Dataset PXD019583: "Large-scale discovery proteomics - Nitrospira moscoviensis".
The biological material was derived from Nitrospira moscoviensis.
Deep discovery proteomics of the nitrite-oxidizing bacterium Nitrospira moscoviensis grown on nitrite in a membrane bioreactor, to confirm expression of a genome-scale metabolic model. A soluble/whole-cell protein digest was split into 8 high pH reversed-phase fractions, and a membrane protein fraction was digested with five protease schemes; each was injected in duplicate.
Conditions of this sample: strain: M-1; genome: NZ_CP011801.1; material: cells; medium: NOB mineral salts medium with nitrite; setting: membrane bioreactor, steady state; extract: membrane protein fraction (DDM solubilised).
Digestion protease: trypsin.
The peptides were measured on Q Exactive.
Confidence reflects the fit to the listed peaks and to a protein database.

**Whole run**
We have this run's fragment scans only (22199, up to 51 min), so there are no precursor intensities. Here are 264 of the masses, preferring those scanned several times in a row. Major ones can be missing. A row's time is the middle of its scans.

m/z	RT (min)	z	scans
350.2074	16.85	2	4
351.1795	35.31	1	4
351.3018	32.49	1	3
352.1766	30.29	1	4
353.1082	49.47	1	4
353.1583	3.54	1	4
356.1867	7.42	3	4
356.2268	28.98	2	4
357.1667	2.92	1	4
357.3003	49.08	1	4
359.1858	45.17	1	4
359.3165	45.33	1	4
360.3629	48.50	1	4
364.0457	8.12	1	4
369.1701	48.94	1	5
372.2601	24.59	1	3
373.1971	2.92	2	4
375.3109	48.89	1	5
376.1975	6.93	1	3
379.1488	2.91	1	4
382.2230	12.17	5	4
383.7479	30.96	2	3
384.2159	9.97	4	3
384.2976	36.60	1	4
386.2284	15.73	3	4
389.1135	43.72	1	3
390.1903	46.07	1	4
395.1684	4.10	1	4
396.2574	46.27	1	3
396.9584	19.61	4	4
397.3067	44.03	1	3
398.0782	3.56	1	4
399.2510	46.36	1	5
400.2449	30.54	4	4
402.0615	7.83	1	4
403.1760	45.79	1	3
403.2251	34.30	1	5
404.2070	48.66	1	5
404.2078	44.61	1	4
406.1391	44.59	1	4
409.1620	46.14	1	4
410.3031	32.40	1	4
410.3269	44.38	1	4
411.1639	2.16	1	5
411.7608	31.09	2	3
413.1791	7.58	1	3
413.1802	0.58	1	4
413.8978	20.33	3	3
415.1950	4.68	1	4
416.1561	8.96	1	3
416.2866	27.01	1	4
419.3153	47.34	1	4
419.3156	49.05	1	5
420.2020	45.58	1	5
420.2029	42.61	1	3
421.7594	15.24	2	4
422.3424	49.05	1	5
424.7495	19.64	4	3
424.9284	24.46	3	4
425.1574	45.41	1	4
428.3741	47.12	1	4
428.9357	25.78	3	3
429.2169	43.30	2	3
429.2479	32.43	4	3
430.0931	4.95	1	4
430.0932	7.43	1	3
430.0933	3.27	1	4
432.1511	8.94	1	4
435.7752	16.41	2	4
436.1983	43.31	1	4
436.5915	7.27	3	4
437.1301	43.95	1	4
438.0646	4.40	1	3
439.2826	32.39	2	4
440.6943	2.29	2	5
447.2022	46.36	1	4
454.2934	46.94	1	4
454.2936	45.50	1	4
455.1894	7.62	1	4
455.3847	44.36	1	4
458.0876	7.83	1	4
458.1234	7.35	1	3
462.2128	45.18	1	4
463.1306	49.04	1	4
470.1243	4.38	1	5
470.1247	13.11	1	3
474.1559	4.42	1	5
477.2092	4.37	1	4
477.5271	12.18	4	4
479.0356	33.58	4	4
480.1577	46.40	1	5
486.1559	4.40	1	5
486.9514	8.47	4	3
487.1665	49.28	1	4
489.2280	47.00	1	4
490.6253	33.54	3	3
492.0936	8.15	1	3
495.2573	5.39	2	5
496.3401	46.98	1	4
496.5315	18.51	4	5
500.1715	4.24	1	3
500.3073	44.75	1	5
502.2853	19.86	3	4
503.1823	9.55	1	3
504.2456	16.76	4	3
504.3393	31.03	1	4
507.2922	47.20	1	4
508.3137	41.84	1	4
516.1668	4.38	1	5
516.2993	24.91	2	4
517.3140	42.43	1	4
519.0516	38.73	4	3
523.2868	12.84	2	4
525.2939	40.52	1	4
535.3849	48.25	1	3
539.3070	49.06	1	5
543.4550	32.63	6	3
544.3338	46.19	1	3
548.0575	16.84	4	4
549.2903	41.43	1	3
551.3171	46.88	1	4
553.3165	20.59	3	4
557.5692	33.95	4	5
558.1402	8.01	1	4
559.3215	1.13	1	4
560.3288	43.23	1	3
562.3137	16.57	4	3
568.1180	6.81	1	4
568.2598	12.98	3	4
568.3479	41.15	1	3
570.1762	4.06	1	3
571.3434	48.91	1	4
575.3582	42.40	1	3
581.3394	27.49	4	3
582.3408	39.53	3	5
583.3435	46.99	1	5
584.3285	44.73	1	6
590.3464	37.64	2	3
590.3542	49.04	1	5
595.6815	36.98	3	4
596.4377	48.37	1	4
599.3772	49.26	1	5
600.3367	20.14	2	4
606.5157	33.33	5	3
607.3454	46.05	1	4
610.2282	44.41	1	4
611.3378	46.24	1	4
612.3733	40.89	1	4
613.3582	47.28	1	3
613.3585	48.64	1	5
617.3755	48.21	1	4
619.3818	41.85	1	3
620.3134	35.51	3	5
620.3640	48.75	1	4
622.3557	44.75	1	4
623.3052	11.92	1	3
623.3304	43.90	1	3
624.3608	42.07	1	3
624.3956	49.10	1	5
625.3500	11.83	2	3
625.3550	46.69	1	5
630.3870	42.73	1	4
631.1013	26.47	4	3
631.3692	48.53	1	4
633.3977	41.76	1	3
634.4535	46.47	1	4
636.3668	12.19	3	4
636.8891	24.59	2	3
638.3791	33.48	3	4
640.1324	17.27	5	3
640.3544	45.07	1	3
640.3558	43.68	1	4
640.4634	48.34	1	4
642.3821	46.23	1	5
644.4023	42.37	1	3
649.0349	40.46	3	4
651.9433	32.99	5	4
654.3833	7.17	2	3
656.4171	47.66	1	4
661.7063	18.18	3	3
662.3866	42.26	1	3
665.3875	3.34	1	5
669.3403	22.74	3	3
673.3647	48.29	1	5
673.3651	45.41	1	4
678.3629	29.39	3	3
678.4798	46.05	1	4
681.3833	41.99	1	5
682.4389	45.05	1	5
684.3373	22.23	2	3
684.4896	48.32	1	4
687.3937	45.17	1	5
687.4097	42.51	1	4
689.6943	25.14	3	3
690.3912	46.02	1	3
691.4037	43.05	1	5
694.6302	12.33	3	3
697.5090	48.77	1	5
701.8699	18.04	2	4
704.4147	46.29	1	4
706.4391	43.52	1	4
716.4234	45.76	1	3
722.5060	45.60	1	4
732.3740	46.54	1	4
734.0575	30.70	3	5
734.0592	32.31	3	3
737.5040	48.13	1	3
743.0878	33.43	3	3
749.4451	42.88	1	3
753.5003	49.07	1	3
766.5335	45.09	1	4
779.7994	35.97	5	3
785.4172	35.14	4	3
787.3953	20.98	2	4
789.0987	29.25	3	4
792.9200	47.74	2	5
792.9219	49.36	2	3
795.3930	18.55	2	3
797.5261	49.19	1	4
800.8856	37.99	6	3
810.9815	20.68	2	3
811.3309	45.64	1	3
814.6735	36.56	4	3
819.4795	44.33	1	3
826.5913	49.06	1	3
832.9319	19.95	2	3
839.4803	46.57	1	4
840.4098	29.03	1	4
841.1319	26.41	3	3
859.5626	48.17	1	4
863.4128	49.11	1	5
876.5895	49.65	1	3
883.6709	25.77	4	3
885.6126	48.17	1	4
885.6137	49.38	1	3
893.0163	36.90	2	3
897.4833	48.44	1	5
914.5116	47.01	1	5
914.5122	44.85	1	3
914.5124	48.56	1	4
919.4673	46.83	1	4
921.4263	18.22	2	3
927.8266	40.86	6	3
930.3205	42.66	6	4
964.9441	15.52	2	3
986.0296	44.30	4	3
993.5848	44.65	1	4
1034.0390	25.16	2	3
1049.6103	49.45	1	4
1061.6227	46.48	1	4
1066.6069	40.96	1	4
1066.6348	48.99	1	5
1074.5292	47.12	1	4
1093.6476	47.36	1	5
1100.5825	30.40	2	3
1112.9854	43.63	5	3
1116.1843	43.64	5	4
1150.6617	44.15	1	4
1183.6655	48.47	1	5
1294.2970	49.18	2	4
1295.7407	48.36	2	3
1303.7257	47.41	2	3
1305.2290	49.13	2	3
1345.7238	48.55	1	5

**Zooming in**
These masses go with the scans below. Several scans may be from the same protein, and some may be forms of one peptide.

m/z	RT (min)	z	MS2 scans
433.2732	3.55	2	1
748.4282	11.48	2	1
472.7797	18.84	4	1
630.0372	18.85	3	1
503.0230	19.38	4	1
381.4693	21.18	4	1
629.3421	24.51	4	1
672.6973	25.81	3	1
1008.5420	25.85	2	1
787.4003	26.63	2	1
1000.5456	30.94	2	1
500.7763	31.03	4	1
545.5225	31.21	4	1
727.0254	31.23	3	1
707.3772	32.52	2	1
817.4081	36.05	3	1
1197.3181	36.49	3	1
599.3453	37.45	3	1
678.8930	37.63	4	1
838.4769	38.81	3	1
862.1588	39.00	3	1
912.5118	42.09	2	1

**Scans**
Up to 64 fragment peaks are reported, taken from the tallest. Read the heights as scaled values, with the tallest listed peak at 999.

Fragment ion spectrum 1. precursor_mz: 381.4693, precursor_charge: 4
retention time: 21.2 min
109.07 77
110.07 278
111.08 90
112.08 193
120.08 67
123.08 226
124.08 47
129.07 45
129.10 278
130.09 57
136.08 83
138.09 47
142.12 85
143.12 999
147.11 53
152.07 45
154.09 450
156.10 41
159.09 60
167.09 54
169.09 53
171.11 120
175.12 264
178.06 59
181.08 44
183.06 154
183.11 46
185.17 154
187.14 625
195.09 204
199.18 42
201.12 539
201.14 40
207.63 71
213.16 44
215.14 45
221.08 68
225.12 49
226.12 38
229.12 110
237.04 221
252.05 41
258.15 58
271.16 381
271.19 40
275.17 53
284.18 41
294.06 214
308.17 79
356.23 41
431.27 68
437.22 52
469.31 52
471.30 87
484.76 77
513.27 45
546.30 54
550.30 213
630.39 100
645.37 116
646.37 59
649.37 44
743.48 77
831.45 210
Top hit: TIGLIGHWVDQKR (near certain)
From: ATP citrate lyase, alpha subunit (aclA, A0A0K2G940)
What each peak is: imm H at 110.07 | imm W at 159.09 | y1 at 175.12 | a2 at 187.14 | y3-NH3 2+ at 207.63 | b2 at 215.14 | int(IGH) at 308.17 | y3 at 431.27 | y7 2+ at 484.76 | y8 2+ at 513.27 | y4 at 546.30 | y5 at 645.37 | y6 at 831.45

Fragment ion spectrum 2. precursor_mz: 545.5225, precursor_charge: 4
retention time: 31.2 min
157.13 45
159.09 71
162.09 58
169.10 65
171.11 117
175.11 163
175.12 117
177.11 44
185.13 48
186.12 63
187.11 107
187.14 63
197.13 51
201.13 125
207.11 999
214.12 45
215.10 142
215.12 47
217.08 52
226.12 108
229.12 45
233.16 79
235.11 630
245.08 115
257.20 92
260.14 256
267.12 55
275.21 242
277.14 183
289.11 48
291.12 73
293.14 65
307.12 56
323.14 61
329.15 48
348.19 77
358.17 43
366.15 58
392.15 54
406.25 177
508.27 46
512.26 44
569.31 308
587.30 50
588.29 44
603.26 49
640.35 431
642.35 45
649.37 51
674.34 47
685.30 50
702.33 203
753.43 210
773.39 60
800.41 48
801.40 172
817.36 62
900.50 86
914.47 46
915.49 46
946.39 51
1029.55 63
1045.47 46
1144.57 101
Top hit: YAVDNKMNVDEFLAYMKK (near certain)
From: ATP citrate lyase, alpha subunit (aclA, A0A0K2G940)
What each peak is: int(LA-CO) at 157.13 | int(AV) at 171.11 | int(LA) at 185.13 | int(NV-CO) at 186.12 | int(VD-CO) at 187.11 | a2 at 207.11 | int(NV) at 214.12 | int(VD) at 215.10 | int(DE-CO) at 217.08 | b2 at 235.11 | int(DE) at 245.08 | y2-H2O at 257.20 | int(KM) at 260.14 | y2 at 275.21 | int(VDN) at 329.15 | int(LAY) at 348.19 | int(DNK) at 358.17 | int(AYM) at 366.15 | int(DEF) at 392.15 | y3 at 406.25 | y4 at 569.31 | y5 at 640.35 | y6 at 753.43 | y13-NH3 2+ at 800.41 | y7 at 900.50 | y8 at 1029.55 | y9 at 1144.57

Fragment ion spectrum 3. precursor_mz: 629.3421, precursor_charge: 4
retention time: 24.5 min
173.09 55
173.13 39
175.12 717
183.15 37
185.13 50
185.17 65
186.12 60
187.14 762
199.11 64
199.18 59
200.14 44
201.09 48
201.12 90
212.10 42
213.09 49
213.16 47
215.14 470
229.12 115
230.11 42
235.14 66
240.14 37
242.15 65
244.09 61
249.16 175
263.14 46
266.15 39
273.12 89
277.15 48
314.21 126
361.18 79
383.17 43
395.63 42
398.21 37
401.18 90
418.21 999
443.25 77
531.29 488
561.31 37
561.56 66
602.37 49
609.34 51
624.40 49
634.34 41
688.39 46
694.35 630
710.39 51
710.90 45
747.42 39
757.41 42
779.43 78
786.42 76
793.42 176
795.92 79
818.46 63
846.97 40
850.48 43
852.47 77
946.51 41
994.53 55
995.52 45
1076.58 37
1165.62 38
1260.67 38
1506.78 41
Top hit: TIVEATKNHPTINTSLVYIGADR isolated at M+1 (near certain)
From: ATP citrate lyase, alpha subunit (aclA, A0A0K2G940)
What each peak is: int(AT) at 173.09 | int(SL-CO) at 173.13 | y1 at 175.12 | int(IV-CO) at 185.17 | a2 at 187.14 | int(PT) at 199.11 | int(EA) at 201.09 | int(SL) at 201.12 | int(IV) at 213.16 | b2 at 215.14 | int(VE) at 229.12 | int(VY-CO) at 235.14 | int(IGA) at 242.15 | int(GAD) at 244.09 | int(YI-CO) at 249.16 | int(VY) at 263.14 | y5 2+ at 266.15 | y2-NH3 at 273.12 | int(YI) at 277.15 | b3 at 314.21 | y3 at 361.18 | y4-NH3 at 401.18 | y4 at 418.21 | b4 at 443.25 | y5 at 531.29 | y6 at 694.35 | b13 2+ at 710.39 | y7 at 793.42 | b9 at 994.53 | y10-H2O at 1076.58

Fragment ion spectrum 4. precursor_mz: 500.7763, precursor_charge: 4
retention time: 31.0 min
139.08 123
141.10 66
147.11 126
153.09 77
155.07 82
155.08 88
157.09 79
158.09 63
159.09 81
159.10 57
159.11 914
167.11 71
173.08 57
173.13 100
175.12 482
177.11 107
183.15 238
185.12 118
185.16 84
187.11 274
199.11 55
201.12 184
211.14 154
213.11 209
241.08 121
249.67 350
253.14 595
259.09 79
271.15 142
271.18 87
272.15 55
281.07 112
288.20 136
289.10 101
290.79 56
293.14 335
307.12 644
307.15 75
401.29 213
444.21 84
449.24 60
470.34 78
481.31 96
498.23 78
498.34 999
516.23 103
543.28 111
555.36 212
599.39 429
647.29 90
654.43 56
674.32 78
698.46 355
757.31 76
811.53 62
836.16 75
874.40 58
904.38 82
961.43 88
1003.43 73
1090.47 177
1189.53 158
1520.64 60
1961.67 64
Top hit: SVEEAMKADEVIVTPLIR (near certain)
From: ATP citrate lyase, alpha subunit (aclA, A0A0K2G940)
What each peak is: y1-NH3 at 158.09 | a2 at 159.11 | int(VT-CO) at 173.13 | y1 at 175.12 | int(PL-CO) at 183.15 | b2 at 187.11 | int(TP) at 199.11 | int(VT) at 201.12 | int(PL) at 211.14 | int(EE-H2O) at 241.08 | y4 2+ at 249.67 | int(EE) at 259.09 | y2-NH3 at 271.18 | y2 at 288.20 | y3 at 401.29 | int(KADE) at 444.21 | y4-NH3 at 481.31 | b5-H2O at 498.23 | y4 at 498.34 | b5 at 516.23 | y5 at 599.39 | y6 at 698.46 | b9 at 961.43 | b10 at 1090.47 | b11 at 1189.53

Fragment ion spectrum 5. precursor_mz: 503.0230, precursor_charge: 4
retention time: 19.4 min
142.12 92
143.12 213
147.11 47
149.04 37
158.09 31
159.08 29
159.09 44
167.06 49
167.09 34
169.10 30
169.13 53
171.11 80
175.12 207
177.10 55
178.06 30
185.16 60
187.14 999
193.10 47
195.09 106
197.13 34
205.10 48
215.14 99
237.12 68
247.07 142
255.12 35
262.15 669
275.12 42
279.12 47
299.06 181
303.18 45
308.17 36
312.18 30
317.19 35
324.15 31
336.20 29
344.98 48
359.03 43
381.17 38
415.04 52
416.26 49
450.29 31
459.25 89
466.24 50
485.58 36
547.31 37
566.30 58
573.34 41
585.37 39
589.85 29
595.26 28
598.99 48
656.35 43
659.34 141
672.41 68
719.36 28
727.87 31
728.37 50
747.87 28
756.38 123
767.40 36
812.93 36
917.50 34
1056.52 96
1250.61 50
Relative to scan 1, this peptide measures about 486.21 Da heavier. The peaks in common include that scan's b2 and y1. Shifted by that mass, divided by the ion's charge: that scan's y3 to 917.50 (y7 here), y7 2+ to 727.87 (y11 2+ here), y8 2+ to 756.38 (y12 2+ here).
Top hit: TIGLIGHWVDQKRQDSR (near certain)
From: ATP citrate lyase, alpha subunit (aclA, A0A0K2G940)
What each peak is: int(IG-CO) at 143.12 | y1-NH3 at 158.09 | imm W at 159.09 | int(GH-CO) at 167.09 | int(IG) at 171.11 | y1 at 175.12 | a2 at 187.14 | int(GH) at 195.09 | b2-H2O at 197.13 | b2 at 215.14 | y2 at 262.15 | int(IGH) at 308.17 | int(HW) at 324.15 | int(GHW) at 381.17 | y7 2+ at 459.25 | y11 3+ at 485.58 | y9 2+ at 566.30 | y15 3+ at 598.99 | y10 2+ at 659.34 | y11-NH3 2+ at 719.36 | y11 2+ at 727.87 | y11 2+ iso1 at 728.37 | y12-NH3 2+ at 747.87 | y12 2+ at 756.38 | y13 2+ at 812.93 | y7 at 917.50

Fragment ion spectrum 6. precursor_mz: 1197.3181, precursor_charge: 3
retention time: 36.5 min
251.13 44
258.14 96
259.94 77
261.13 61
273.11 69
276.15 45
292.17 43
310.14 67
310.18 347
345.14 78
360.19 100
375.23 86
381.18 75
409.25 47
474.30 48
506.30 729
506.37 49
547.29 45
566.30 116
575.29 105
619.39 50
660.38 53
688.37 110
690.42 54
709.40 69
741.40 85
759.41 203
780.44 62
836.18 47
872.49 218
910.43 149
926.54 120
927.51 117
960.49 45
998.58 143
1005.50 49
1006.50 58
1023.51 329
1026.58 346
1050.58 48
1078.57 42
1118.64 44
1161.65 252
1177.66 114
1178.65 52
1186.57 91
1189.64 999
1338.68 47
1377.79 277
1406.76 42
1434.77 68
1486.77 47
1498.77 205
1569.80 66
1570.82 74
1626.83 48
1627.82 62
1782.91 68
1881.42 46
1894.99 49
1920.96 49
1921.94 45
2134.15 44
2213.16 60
Top hit: RPLNVEAFVYPPDAGKTNEIPYGSGLIAIPVYK isolated at M+1 (likely); else RPLNVEAFVYPPDAGKTN(deam)EIPYGSGLIAIPVYK (long shot)
The 1 Da shift has two readings: isotope or deamidation.
From: ATP citrate lyase, alpha subunit (aclA, A0A0K2G940)
What each peak is (top candidate): int(SGL) at 258.14 | int(YP) at 261.13 | y2-H2O at 292.17 | int(PPD) at 310.14 | y2 at 310.18 | int(TNE) at 345.14 | int(VYP) at 360.19 | int(PPDA) at 381.18 | y3 at 409.25 | y4 at 506.30 | int(PPDAGK) at 566.30 | int(PYGSGL) at 575.29 | y5 at 619.39 | y6 at 690.42 | b6 at 709.40 | b7 at 780.44 | b8 at 927.51 | a9 at 998.58 | b9 at 1026.58 | a10 at 1161.65 | b10 at 1189.64 | y13 at 1377.79 | b13 at 1498.77 | b14 at 1569.80 | b15 at 1626.83 | b15 iso1 at 1627.82

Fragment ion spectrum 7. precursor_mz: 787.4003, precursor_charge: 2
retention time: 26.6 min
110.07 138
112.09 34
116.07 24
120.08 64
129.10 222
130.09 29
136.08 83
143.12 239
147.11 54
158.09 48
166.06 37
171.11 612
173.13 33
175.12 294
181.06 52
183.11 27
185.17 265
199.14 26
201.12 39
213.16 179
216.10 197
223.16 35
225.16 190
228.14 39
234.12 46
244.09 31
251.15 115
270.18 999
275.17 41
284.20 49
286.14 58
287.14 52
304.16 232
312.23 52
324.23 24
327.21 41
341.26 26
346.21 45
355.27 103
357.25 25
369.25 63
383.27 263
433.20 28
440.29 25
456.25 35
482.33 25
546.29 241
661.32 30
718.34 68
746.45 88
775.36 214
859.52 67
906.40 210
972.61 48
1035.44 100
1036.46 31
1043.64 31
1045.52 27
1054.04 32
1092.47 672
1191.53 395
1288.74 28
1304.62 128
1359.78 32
Top hit: AVVIVGEMGGDLEER (near certain)
From: ATP citrate lyase, alpha subunit (aclA, A0A0K2G940)
What each peak is: imm R-NH3 at 112.09 | a2 at 143.12 | y1-NH3 at 158.09 | b2 at 171.11 | y1 at 175.12 | int(VI-CO) at 185.17 | int(VV) at 199.14 | int(VI) at 213.16 | b3 at 270.18 | int(VGE) at 286.14 | y2-NH3 at 287.14 | y2 at 304.16 | int(VVI) at 312.23 | a4 at 355.27 | int(VIVG) at 369.25 | b4 at 383.27 | y3 at 433.20 | b5 at 482.33 | y4 at 546.29 | y5 at 661.32 | y6 at 718.34 | y7 at 775.36 | y8 at 906.40 | y9 at 1035.44 | y10 at 1092.47 | y11 at 1191.53 | y12 at 1304.62
Probable second peptide in the scan: SQAGSTALISLTVAGAK/2 at m/z 787.94, with y1 at 147.11 | b2 at 216.10 | y3 at 275.17 | y4 at 346.21 | y8 at 746.45 | y10 at 972.61 | y11 at 1043.64 | y15 at 1359.78

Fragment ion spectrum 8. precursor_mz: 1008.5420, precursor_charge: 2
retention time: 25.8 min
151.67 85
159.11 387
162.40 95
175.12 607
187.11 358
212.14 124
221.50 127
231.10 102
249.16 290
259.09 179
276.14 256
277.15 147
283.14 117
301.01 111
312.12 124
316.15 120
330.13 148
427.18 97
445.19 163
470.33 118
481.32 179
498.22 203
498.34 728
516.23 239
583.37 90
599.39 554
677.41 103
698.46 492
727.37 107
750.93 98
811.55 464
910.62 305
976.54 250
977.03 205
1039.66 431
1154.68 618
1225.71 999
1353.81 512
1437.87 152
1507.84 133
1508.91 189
Compared with scan 4, this peptide measures about 15.99 Da heavier. The peaks in common include scan 4's b2, b5, y1, y4, y5 and y6.
Top hit: SVEEAM(ox)KADEVIVTPLIR (near certain)
From: ATP citrate lyase, alpha subunit (aclA, A0A0K2G940)
What each peak is: a2 at 159.11 | y1 at 175.12 | b2 at 187.11 | int(EE-CO) at 231.10 | int(EE) at 259.09 | int(M(ox)K) at 276.14 | int(EEA-H2O) at 312.12 | b3 at 316.15 | int(EEA) at 330.13 | b4-H2O at 427.18 | b4 at 445.19 | y4-NH3 at 481.32 | b5-H2O at 498.22 | y4 at 498.34 | b5 at 516.23 | y5 at 599.39 | y12 2+ at 677.41 | y6 at 698.46 | b7-CH4SO at 727.37 | y13 2+ at 750.93 | y7 at 811.55 | y8 at 910.62 | prec-CH4SO 2+ at 976.54 | y9 at 1039.66 | y10 at 1154.68 | y11 at 1225.71 | y12 at 1353.81

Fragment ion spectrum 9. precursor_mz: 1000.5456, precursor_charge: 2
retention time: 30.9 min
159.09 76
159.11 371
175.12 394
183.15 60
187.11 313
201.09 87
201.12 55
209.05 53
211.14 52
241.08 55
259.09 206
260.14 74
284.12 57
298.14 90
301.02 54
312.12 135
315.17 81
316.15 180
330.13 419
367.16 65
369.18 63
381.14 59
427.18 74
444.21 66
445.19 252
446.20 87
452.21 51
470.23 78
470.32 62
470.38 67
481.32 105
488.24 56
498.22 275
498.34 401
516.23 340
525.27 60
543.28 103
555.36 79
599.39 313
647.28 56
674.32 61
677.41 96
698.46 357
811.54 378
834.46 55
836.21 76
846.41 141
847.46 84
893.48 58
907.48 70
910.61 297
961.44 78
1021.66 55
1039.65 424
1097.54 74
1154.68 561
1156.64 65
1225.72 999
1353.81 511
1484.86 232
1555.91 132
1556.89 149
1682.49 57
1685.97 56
Same neutral mass as scan 4, in a different charge state and at about the same time. The peaks in common include that scan's b2, b5, b9, y1, y4, y5 and y6.
Top hit: SVEEAMKADEVIVTPLIR (near certain)
From: ATP citrate lyase, alpha subunit (aclA, A0A0K2G940)
What each peak is: a2 at 159.11 | y1 at 175.12 | int(PL-CO) at 183.15 | b2 at 187.11 | int(EA) at 201.09 | int(VT) at 201.12 | int(PL) at 211.14 | int(EE) at 259.09 | int(MK) at 260.14 | b3-H2O at 298.14 | int(EEA-H2O) at 312.12 | int(KAD) at 315.17 | b3 at 316.15 | int(EEA) at 330.13 | b4-H2O at 427.18 | int(KADE) at 444.21 | b4 at 445.19 | y4-NH3 at 481.32 | a5 at 488.24 | b5-H2O at 498.22 | y4 at 498.34 | b5 at 516.23 | y5 at 599.39 | b6 at 647.28 | y12 2+ at 677.41 | y6 at 698.46 | y7 at 811.54 | y15-NH3 2+ at 834.46 | b8 at 846.41 | y16 2+ at 907.48 | y8 at 910.61 | b9 at 961.44 | y9-H2O at 1021.66 | y9 at 1039.65 | y10 at 1154.68 | y11 at 1225.72 | y12 at 1353.81 | y13 at 1484.86 | y14 at 1555.91

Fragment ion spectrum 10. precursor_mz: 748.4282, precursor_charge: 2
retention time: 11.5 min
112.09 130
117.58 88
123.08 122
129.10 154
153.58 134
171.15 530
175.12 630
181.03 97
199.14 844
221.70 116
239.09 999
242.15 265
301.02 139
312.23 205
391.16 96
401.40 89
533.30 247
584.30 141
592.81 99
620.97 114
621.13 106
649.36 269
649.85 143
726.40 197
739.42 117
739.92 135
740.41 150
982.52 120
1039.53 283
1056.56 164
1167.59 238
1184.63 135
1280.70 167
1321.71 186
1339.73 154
Top hit: VVIQGGQAGVNAARR (very likely)
From: ATP citrate lyase, alpha subunit (aclA, A0A0K2G940)
What each peak is: imm R-NH3 at 112.09 | a2 at 171.15 | y1 at 175.12 | b2 at 199.14 | int(IQ) at 242.15 | b3 at 312.23 | y12-NH3 2+ at 584.30 | y12 2+ at 592.81 | y13 2+ at 649.36 | y7-NH3 at 726.40 | prec-H2O 2+ at 739.42 | prec-NH3 2+ at 739.92 | y10-NH3 at 982.52 | y11-NH3 at 1039.53 | y11 at 1056.56 | y12-NH3 at 1167.59 | y12 at 1184.63 | y13-NH3 at 1280.70 | b14 at 1321.71

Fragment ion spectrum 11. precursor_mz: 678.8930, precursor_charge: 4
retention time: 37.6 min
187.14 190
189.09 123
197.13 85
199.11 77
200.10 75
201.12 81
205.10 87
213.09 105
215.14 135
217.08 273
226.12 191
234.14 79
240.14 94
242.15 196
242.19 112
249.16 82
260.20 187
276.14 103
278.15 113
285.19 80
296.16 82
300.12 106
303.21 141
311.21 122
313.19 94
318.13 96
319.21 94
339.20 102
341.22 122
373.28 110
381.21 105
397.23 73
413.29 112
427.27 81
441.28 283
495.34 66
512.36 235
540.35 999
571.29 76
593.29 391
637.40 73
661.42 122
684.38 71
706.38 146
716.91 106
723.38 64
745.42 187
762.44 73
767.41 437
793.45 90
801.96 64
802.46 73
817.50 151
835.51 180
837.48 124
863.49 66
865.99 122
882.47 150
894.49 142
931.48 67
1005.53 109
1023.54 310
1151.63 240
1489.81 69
Top hit: KAGAIVPPTFGALGPAIKETYQELLK (near certain)
From: ATP citrate lyase, alpha subunit (aclA, A0A0K2G940)
What each peak is: y3 2+ at 187.14 | int(VP) at 197.13 | int(PT) at 199.11 | int(AGA) at 200.10 | int(FG) at 205.10 | int(GPA) at 226.12 | b3-NH3 at 240.14 | int(GAI) at 242.15 | y2-H2O at 242.19 | y2 at 260.20 | int(FGA) at 276.14 | int(PPT-H2O) at 278.15 | int(PPT) at 296.16 | int(AGAI) at 313.19 | b7 2+ at 319.21 | int(ALGP) at 339.20 | int(GAIV) at 341.22 | y3 at 373.28 | y6 2+ at 397.23 | a5 at 413.29 | b5 at 441.28 | a6 at 512.36 | b6 at 540.35 | int(PPTFGA) at 571.29 | b7 at 637.40 | y12 2+ at 716.91 | y13 2+ at 745.42 | y6 at 793.45 | y14 2+ at 801.96 | y14 2+ iso1 at 802.46 | b9-H2O at 817.50 | b9 at 835.51 | y15 2+ at 837.48 | y16 2+ at 865.99 | y7 at 894.49 | y8-H2O at 1005.53 | y8 at 1023.54 | y9 at 1151.63 | y13 at 1489.81

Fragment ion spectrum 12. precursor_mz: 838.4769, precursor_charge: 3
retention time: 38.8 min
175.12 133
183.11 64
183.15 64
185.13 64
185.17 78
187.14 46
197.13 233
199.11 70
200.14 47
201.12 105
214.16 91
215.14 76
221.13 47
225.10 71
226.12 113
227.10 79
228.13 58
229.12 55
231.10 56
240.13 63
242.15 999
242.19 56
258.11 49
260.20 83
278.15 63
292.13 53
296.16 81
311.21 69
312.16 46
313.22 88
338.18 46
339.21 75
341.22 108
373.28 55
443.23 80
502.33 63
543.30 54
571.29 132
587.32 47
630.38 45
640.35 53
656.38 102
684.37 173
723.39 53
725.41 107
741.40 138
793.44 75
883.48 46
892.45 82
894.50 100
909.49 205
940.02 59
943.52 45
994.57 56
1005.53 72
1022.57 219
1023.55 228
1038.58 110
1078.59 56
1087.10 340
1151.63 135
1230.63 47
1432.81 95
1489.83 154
Relative to scan 11, this peptide measures about 199.13 Da lighter. The peaks in common include that scan's y2, y3, y3 2+, y6, y7, y9 and y13. Shifted by that mass: that scan's b5 to 242.15 (b3 here), b6 to 341.22 (b4 here).
Top hit: GAIVPPTFGALGPAIKETYQELLK (near certain)
From: ATP citrate lyase, alpha subunit (aclA, A0A0K2G940)
What each peak is: int(AI) at 185.13 | y3 2+ at 187.14 | int(VP) at 197.13 | int(PT) at 199.11 | a3 at 214.16 | int(GPA) at 226.12 | int(ET) at 231.10 | b3 at 242.15 | y2-H2O at 242.19 | int(QE) at 258.11 | y2 at 260.20 | int(PPT-H2O) at 278.15 | int(YQ) at 292.13 | int(PPT) at 296.16 | a4 at 313.22 | int(ALGP) at 339.21 | b4 at 341.22 | y3 at 373.28 | int(PPTF) at 443.23 | y4 at 502.33 | int(PPTFGA) at 571.29 | int(PTFGAL) at 587.32 | y5 at 630.38 | y6 at 793.44 | y7 at 894.50 | y8-H2O at 1005.53 | y19 2+ at 1038.58 | y20-NH3 2+ at 1078.59 | y20 2+ at 1087.10 | y9 at 1151.63 | y12 at 1432.81 | y13 at 1489.83

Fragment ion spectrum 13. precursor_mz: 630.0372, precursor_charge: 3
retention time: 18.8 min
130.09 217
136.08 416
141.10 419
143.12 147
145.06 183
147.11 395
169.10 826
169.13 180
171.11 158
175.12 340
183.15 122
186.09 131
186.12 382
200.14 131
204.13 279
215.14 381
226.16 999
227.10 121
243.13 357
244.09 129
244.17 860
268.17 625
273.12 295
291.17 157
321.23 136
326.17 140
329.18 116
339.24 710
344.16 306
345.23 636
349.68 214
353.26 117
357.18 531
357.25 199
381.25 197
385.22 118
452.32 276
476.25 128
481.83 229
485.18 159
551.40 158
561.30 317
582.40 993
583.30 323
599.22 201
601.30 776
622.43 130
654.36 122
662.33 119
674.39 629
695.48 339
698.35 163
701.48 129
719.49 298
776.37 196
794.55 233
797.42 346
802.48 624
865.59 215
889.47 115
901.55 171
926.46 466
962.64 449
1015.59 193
Top hit: SGQAKEPVEPAVLPKLPK (near certain)
From: ATP citrate lyase, alpha subunit (aclA, A0A0K2G940)
What each peak is: y1-NH3 at 130.09 | b2 at 145.06 | y1 at 147.11 | y2-H2O at 226.16 | y2 at 244.17 | int(PAV) at 268.17 | b3 at 273.12 | int(EPV) at 326.17 | int(AKE) at 329.18 | y3-H2O at 339.24 | b4 at 344.16 | b7 2+ at 349.68 | y3 at 357.25 | int(PAVL) at 381.25 | int(GQAK) at 385.22 | int(LPKL) at 452.32 | y9 2+ at 481.83 | y5 at 582.40 | b6 at 601.30 | y6 at 695.48 | b7 at 698.35 | y7 at 794.55 | b8 at 797.42 | y8 at 865.59 | b9 at 926.46 | y9 at 962.64

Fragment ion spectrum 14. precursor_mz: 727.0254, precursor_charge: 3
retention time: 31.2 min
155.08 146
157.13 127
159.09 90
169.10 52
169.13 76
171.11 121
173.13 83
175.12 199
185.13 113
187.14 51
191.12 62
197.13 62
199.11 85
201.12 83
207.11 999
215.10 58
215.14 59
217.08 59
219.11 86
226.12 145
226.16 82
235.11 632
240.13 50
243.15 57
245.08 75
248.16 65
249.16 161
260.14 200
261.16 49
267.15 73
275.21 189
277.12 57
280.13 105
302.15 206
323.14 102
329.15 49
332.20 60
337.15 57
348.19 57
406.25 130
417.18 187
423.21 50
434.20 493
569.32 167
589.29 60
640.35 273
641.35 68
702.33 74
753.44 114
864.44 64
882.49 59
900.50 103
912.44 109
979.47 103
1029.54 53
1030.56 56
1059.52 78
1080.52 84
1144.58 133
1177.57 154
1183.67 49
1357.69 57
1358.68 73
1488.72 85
Same neutral mass as scan 2, at another charge and at about the same time. The peaks in common include scan 2's y2, y3, y4, y5, y6, y7, y8 and y9.
Top hit: YAVDNKMNVDEFLAYMKK (near certain)
From: ATP citrate lyase, alpha subunit (aclA, A0A0K2G940)
What each peak is: a2 at 207.11 | b2 at 235.11 | y2 at 275.21 | int(VDN) at 329.15 | int(FLA) at 332.20 | int(LAY) at 348.19 | y3 at 406.25 | int(YMK) at 423.21 | y4 at 569.32 | y5 at 640.35 | y6 at 753.44 | y7 at 900.50 | y8 at 1029.54 | y9 at 1144.58 | y11 at 1357.69 | y11 iso1 at 1358.68 | y12 at 1488.72

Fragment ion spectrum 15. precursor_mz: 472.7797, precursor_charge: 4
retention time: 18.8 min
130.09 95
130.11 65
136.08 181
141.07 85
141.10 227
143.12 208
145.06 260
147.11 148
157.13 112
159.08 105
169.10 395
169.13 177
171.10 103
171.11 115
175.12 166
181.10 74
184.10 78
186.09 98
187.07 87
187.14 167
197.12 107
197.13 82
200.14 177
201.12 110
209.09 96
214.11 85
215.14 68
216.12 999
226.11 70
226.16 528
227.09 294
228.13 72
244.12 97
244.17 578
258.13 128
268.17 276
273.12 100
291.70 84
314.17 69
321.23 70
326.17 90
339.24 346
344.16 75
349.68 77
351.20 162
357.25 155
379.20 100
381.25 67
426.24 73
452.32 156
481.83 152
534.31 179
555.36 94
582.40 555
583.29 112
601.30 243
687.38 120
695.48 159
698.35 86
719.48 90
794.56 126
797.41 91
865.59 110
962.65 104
Same neutral mass as scan 13, at another charge and at about the same time. The peaks in common include scan 13's y2, y3, y5, y6, y7, y8, y9 and y9 2+.
Top hit: SGQAKEPVEPAVLPKLPK (near certain)
From: ATP citrate lyase, alpha subunit (aclA, A0A0K2G940)
What each peak is: y1-NH3 at 130.09 | b2 at 145.06 | y1 at 147.11 | y2-H2O at 226.16 | y2 at 244.17 | int(PAV) at 268.17 | b3 at 273.12 | y5 2+ at 291.70 | int(EPV) at 326.17 | y3-H2O at 339.24 | b4 at 344.16 | b7 2+ at 349.68 | y3 at 357.25 | int(PAVL) at 381.25 | int(AKEP) at 426.24 | int(LPKL) at 452.32 | y9 2+ at 481.83 | y5 at 582.40 | b6 at 601.30 | y6 at 695.48 | b7 at 698.35 | y7 at 794.56 | b8 at 797.41 | y8 at 865.59 | y9 at 962.65

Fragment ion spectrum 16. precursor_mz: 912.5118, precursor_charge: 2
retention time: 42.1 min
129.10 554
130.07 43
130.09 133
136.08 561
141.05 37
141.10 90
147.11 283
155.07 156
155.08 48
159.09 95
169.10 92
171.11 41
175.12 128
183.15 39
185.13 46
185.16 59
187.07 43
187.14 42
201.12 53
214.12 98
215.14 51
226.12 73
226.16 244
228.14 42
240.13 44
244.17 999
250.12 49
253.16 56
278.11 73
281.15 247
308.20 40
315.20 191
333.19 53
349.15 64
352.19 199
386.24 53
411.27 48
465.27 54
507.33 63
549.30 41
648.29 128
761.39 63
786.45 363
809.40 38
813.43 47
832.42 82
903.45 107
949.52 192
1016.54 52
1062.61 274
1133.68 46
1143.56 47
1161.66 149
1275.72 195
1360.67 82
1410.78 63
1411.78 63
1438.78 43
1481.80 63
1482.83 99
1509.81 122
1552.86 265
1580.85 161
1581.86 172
Top hit: (fo)-LIRLFDYLVNYAAPK (likely)
From: ATP citrate lyase, alpha subunit (aclA, A0A0K2G940), if the peptide is right
What each peak is: y1-H2O at 129.10 | y1-NH3 at 130.09 | imm Y at 136.08 | int(AP-CO) at 141.10 | y1 at 147.11 | int(AP) at 169.10 | int(VN) at 214.12 | y2-H2O at 226.16 | int(AAP) at 240.13 | y2 at 244.17 | int(NY-CO) at 250.12 | int(NY) at 278.11 | y3 at 315.20 | int(NYA) at 349.15 | y4 at 386.24 | b3 at 411.27 | b4-NH3 at 507.33 | y5 at 549.30 | b6 at 786.45 | b7 at 949.52 | b8 at 1062.61 | a9 at 1133.68 | b9 at 1161.66 | b10 at 1275.72 | a11 at 1410.78 | a11 iso1 at 1411.78 | b11 at 1438.78 | b12 at 1509.81 | a13 at 1552.86 | b13 at 1580.85 | b13 iso1 at 1581.86

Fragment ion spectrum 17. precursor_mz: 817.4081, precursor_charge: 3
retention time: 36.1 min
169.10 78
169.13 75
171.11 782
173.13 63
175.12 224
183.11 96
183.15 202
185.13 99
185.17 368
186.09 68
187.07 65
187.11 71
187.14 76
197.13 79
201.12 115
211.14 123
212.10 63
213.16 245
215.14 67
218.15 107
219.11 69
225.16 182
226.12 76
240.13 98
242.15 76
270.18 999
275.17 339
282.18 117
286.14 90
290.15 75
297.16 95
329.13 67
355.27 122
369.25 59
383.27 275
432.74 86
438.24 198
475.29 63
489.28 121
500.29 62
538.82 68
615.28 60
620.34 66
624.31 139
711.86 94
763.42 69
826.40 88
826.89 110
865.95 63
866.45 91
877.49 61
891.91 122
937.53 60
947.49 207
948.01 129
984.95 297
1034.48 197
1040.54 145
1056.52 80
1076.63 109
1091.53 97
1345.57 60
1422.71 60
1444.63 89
Relative to scan 7, this peptide measures about 876.42 Da heavier. Recurring here: scan 7's b2, b3 and b4. Shifted by that mass: scan 7's y4 to 1422.71 (y12 here).
Top hit: AVVIVGEMGGDLEERAAEWYGAK (near certain)
From: ATP citrate lyase, alpha subunit (aclA, A0A0K2G940)
What each peak is: b2 at 171.11 | int(VI-CO) at 185.17 | int(GE) at 187.07 | y2-NH3 at 201.12 | int(VI) at 213.16 | y2 at 218.15 | b3 at 270.18 | y3 at 275.17 | int(VGE) at 286.14 | a4 at 355.27 | int(VIVG) at 369.25 | b4 at 383.27 | y4 at 438.24 | y5 at 624.31 | y12 2+ at 711.86 | y15 2+ at 826.40 | y16 2+ at 891.91 | y18 2+ at 984.95 | y19 2+ at 1034.48 | y12 at 1422.71

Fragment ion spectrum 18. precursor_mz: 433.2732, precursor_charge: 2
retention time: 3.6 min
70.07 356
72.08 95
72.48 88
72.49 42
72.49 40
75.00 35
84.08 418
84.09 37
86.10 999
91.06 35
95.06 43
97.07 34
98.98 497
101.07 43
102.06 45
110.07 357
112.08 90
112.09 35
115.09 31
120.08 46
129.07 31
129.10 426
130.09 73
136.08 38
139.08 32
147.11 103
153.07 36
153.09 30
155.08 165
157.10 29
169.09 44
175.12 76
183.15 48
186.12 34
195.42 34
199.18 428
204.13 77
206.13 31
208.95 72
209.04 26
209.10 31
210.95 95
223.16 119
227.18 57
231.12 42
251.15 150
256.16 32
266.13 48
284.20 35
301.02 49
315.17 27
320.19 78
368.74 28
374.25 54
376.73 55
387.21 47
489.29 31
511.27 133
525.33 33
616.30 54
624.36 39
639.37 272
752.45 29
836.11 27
Top hit: LLGAHARK (near certain)
From: ATP citrate lyase, alpha subunit (aclA, A0A0K2G940)
What each peak is: imm K-NH3 at 84.08 | imm L/I at 86.10 | imm H at 110.07 | imm R-NH3 at 112.09 | y1-H2O at 129.10 | y1-NH3 at 130.09 | y1 at 147.11 | a2 at 199.18 | b2 at 227.18 | y4 2+ at 256.16 | int(GAH) at 266.13 | b3 at 284.20 | y6 2+ at 320.19 | y3 at 374.25 | y7 2+ at 376.73 | y6 at 639.37 | y7 at 752.45

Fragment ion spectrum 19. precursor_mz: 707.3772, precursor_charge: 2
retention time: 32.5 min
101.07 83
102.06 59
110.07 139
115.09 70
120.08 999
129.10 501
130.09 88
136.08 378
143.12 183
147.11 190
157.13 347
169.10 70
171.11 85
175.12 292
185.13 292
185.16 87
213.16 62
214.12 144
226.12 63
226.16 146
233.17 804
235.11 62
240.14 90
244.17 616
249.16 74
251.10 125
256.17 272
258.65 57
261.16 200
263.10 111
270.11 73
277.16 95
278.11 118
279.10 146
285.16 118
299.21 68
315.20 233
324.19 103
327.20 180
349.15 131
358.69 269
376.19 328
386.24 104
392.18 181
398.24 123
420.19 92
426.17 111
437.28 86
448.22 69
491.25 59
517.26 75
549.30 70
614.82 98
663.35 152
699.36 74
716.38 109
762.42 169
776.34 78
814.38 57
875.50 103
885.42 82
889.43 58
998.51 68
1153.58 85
Top hit: LFDYLVNYAAPK (near certain)
From: ATP citrate lyase, alpha subunit (aclA, A0A0K2G940)
What each peak is: imm F at 120.08 | y1-H2O at 129.10 | y1-NH3 at 130.09 | imm Y at 136.08 | y1 at 147.11 | int(AP) at 169.10 | int(LV-CO) at 185.16 | int(LV) at 213.16 | int(VN) at 214.12 | y2-H2O at 226.16 | a2 at 233.17 | int(YA) at 235.11 | int(AAP) at 240.14 | y2 at 244.17 | int(YL-CO) at 249.16 | int(DY-CO) at 251.10 | b2 at 261.16 | int(FD) at 263.10 | int(YL) at 277.16 | int(NY) at 278.11 | int(DY) at 279.10 | y3 at 315.20 | int(LVN) at 327.20 | int(NYA) at 349.15 | b3 at 376.19 | y4 at 386.24 | int(DYL) at 392.18 | int(NYAA) at 420.19 | int(FDY) at 426.17 | int(VNYA) at 448.22 | int(DYLV) at 491.25 | y5 at 549.30 | y6 at 663.35 | y7 at 762.42 | y8 at 875.50 | y10 at 1153.58

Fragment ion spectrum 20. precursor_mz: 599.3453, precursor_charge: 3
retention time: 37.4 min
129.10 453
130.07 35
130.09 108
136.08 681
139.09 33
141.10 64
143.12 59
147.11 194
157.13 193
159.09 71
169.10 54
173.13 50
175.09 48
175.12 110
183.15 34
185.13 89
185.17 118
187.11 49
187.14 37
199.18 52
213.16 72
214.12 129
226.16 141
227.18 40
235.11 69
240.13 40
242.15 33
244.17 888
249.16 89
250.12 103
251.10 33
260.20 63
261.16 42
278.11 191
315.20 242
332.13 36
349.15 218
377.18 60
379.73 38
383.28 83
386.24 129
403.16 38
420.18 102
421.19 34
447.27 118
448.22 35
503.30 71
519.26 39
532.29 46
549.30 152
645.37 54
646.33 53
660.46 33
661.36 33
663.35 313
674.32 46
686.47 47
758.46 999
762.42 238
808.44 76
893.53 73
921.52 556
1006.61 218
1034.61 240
Against scan 19, this peptide measures about 382.27 Da heavier. The peaks in common include scan 19's y1, y2, y3, y4, y5, y6 and y7. Shifted by that mass: scan 19's b3 to 758.46 (b6 here).
Top hit: LIRLFDYLVNYAAPK (near certain)
From: ATP citrate lyase, alpha subunit (aclA, A0A0K2G940)
What each peak is: y1-H2O at 129.10 | y1-NH3 at 130.09 | imm Y at 136.08 | int(AP-CO) at 141.10 | y1 at 147.11 | int(AP) at 169.10 | int(LV-CO) at 185.17 | a2 at 199.18 | int(LV) at 213.16 | int(VN) at 214.12 | y2-H2O at 226.16 | b2 at 227.18 | int(YA) at 235.11 | int(AAP) at 240.13 | y2 at 244.17 | int(NY-CO) at 250.12 | int(LF) at 261.16 | int(NY) at 278.11 | y3 at 315.20 | int(NYA) at 349.15 | int(VNY) at 377.18 | b6 2+ at 379.73 | b3 at 383.28 | y4 at 386.24 | int(VNYA) at 448.22 | int(RLFD) at 532.29 | y5 at 549.30 | y6-NH3 at 646.33 | y6 at 663.35 | b6 at 758.46 | y7 at 762.42 | a7 at 893.53 | b7 at 921.52 | a8 at 1006.61 | b8 at 1034.61

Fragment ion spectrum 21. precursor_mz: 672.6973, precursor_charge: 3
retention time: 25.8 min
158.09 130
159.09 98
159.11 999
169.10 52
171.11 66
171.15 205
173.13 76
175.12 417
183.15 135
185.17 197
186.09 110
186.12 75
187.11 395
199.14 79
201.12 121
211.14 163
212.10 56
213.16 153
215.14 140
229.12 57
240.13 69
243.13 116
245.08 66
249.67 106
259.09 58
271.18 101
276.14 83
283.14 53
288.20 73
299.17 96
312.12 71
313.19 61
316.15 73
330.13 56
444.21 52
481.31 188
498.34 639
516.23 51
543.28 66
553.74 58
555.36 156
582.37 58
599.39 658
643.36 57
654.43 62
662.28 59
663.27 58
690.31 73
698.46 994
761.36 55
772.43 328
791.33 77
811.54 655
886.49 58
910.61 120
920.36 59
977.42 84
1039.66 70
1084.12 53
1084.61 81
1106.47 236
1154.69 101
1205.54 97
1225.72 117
The same neutral mass as scan 8, in a different charge state and at about the same time. Recurring here: that scan's y4, y5, y6, y7, y8, y9, y10 and y11.
Top hit: SVEEAM(ox)KADEVIVTPLIR (near certain)
From: ATP citrate lyase, alpha subunit (aclA, A0A0K2G940)
What each peak is: y1-NH3 at 158.09 | a2 at 159.11 | b2-H2O at 169.10 | int(VT-CO) at 173.13 | y1 at 175.12 | int(PL-CO) at 183.15 | int(VI-CO) at 185.17 | b2 at 187.11 | int(VT) at 201.12 | int(PL) at 211.14 | int(VI) at 213.16 | int(VE) at 229.12 | int(DE) at 245.08 | y4 2+ at 249.67 | int(EE) at 259.09 | y2-NH3 at 271.18 | int(M(ox)K) at 276.14 | y2 at 288.20 | int(EEA-H2O) at 312.12 | b3 at 316.15 | int(EEA) at 330.13 | int(KADE) at 444.21 | y4-NH3 at 481.31 | y4 at 498.34 | b5 at 516.23 | b10 2+ at 553.74 | y5 at 599.39 | b6 at 663.27 | y6 at 698.46 | y7 at 811.54 | y8 at 910.61 | b9 at 977.42 | y9 at 1039.66 | b10 at 1106.47 | y10 at 1154.69 | b11 at 1205.54 | y11 at 1225.72

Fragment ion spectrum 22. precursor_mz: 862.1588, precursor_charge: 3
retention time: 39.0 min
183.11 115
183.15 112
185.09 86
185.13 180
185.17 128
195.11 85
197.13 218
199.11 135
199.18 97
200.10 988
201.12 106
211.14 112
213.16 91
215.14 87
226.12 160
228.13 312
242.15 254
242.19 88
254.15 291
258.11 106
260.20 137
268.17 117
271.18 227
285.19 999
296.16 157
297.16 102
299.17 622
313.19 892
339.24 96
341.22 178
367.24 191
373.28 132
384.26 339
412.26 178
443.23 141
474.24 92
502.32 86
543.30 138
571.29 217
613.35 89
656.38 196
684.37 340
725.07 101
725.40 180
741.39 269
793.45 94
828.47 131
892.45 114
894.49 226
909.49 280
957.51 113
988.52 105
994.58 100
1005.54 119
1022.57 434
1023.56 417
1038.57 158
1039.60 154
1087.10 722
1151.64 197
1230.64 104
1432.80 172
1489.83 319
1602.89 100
Relative to scan 12, this peptide measures about 71.05 Da heavier. The peaks in common include that scan's y4, y6, y7, y9, y12, y13, y19 2+ and y20 2+. Moved by the same mass: scan 12's b3 to 313.19 (b4 here), b4 to 412.26 (b5 here).
Top hit: AGAIVPPTFGALGPAIKETYQELLK (very likely)
From: ATP citrate lyase, alpha subunit (aclA, A0A0K2G940)
What each peak is: b3 at 200.10 | int(GPA) at 226.12 | int(GAI) at 242.15 | y2-H2O at 242.19 | y2 at 260.20 | int(LGP) at 268.17 | a4 at 285.19 | int(PPT) at 296.16 | int(GALG) at 299.17 | b4 at 313.19 | int(GAIV) at 341.22 | y3 at 373.28 | a5 at 384.26 | b5 at 412.26 | int(PPTF) at 443.23 | int(PTFGA) at 474.24 | y4 at 502.32 | int(PPTFGA) at 571.29 | y5-NH3 at 613.35 | y6 at 793.45 | y15-H2O 2+ at 828.47 | y7 at 894.49 | y8-H2O at 1005.54 | y19 2+ at 1038.57 | y20 2+ at 1087.10 | y9 at 1151.64 | y12 at 1432.80 | y13 at 1489.83

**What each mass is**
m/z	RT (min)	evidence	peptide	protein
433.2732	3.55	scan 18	LLGAHARK	aclA
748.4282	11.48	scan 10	VVIQGGQAGVNAARR	aclA
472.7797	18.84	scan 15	SGQAKEPVEPAVLPKLPK	aclA
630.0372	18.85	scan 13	SGQAKEPVEPAVLPKLPK	aclA
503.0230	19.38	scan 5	TIGLIGHWVDQKRQDSR	aclA
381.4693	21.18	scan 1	TIGLIGHWVDQKR	aclA
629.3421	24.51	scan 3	TIVEATKNHPTINTSLVYIGADR isolated at M+1	aclA
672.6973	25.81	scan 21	SVEEAM(ox)KADEVIVTPLIR	aclA
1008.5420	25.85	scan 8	SVEEAM(ox)KADEVIVTPLIR	aclA
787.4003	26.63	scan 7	AVVIVGEMGGDLEER	aclA
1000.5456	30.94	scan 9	SVEEAMKADEVIVTPLIR	aclA
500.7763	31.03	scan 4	SVEEAMKADEVIVTPLIR	aclA
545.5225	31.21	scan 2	YAVDNKMNVDEFLAYMKK	aclA
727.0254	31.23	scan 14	YAVDNKMNVDEFLAYMKK	aclA
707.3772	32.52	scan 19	LFDYLVNYAAPK	aclA
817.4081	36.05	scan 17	AVVIVGEMGGDLEERAAEWYGAK	aclA
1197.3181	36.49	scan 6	RPLNVEAFVYPPDAGKTNEIPYGSGLIAIPVYK isolated at M+1 (uncertain)	aclA
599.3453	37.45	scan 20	LIRLFDYLVNYAAPK	aclA
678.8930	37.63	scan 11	KAGAIVPPTFGALGPAIKETYQELLK	aclA
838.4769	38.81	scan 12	GAIVPPTFGALGPAIKETYQELLK	aclA
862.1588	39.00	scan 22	AGAIVPPTFGALGPAIKETYQELLK	aclA
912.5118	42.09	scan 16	(fo)-LIRLFDYLVNYAAPK (uncertain)	aclA, if the peptide is right

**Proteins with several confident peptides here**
- Scans 1, 2, 3, 4, 5, 6, 7, 8, 9, 10, 11, 12, 13, 14, 15, 17, 18, 19, 20, 21 and 22: 16 peptides of ATP citrate lyase, alpha subunit (aclA, A0A0K2G940). These scans cover residues 11-25, 35-90, 121-128, 225-247, 295-356, 463-480 and 567-598 of its 606 residues. Scan 16 may belong here too.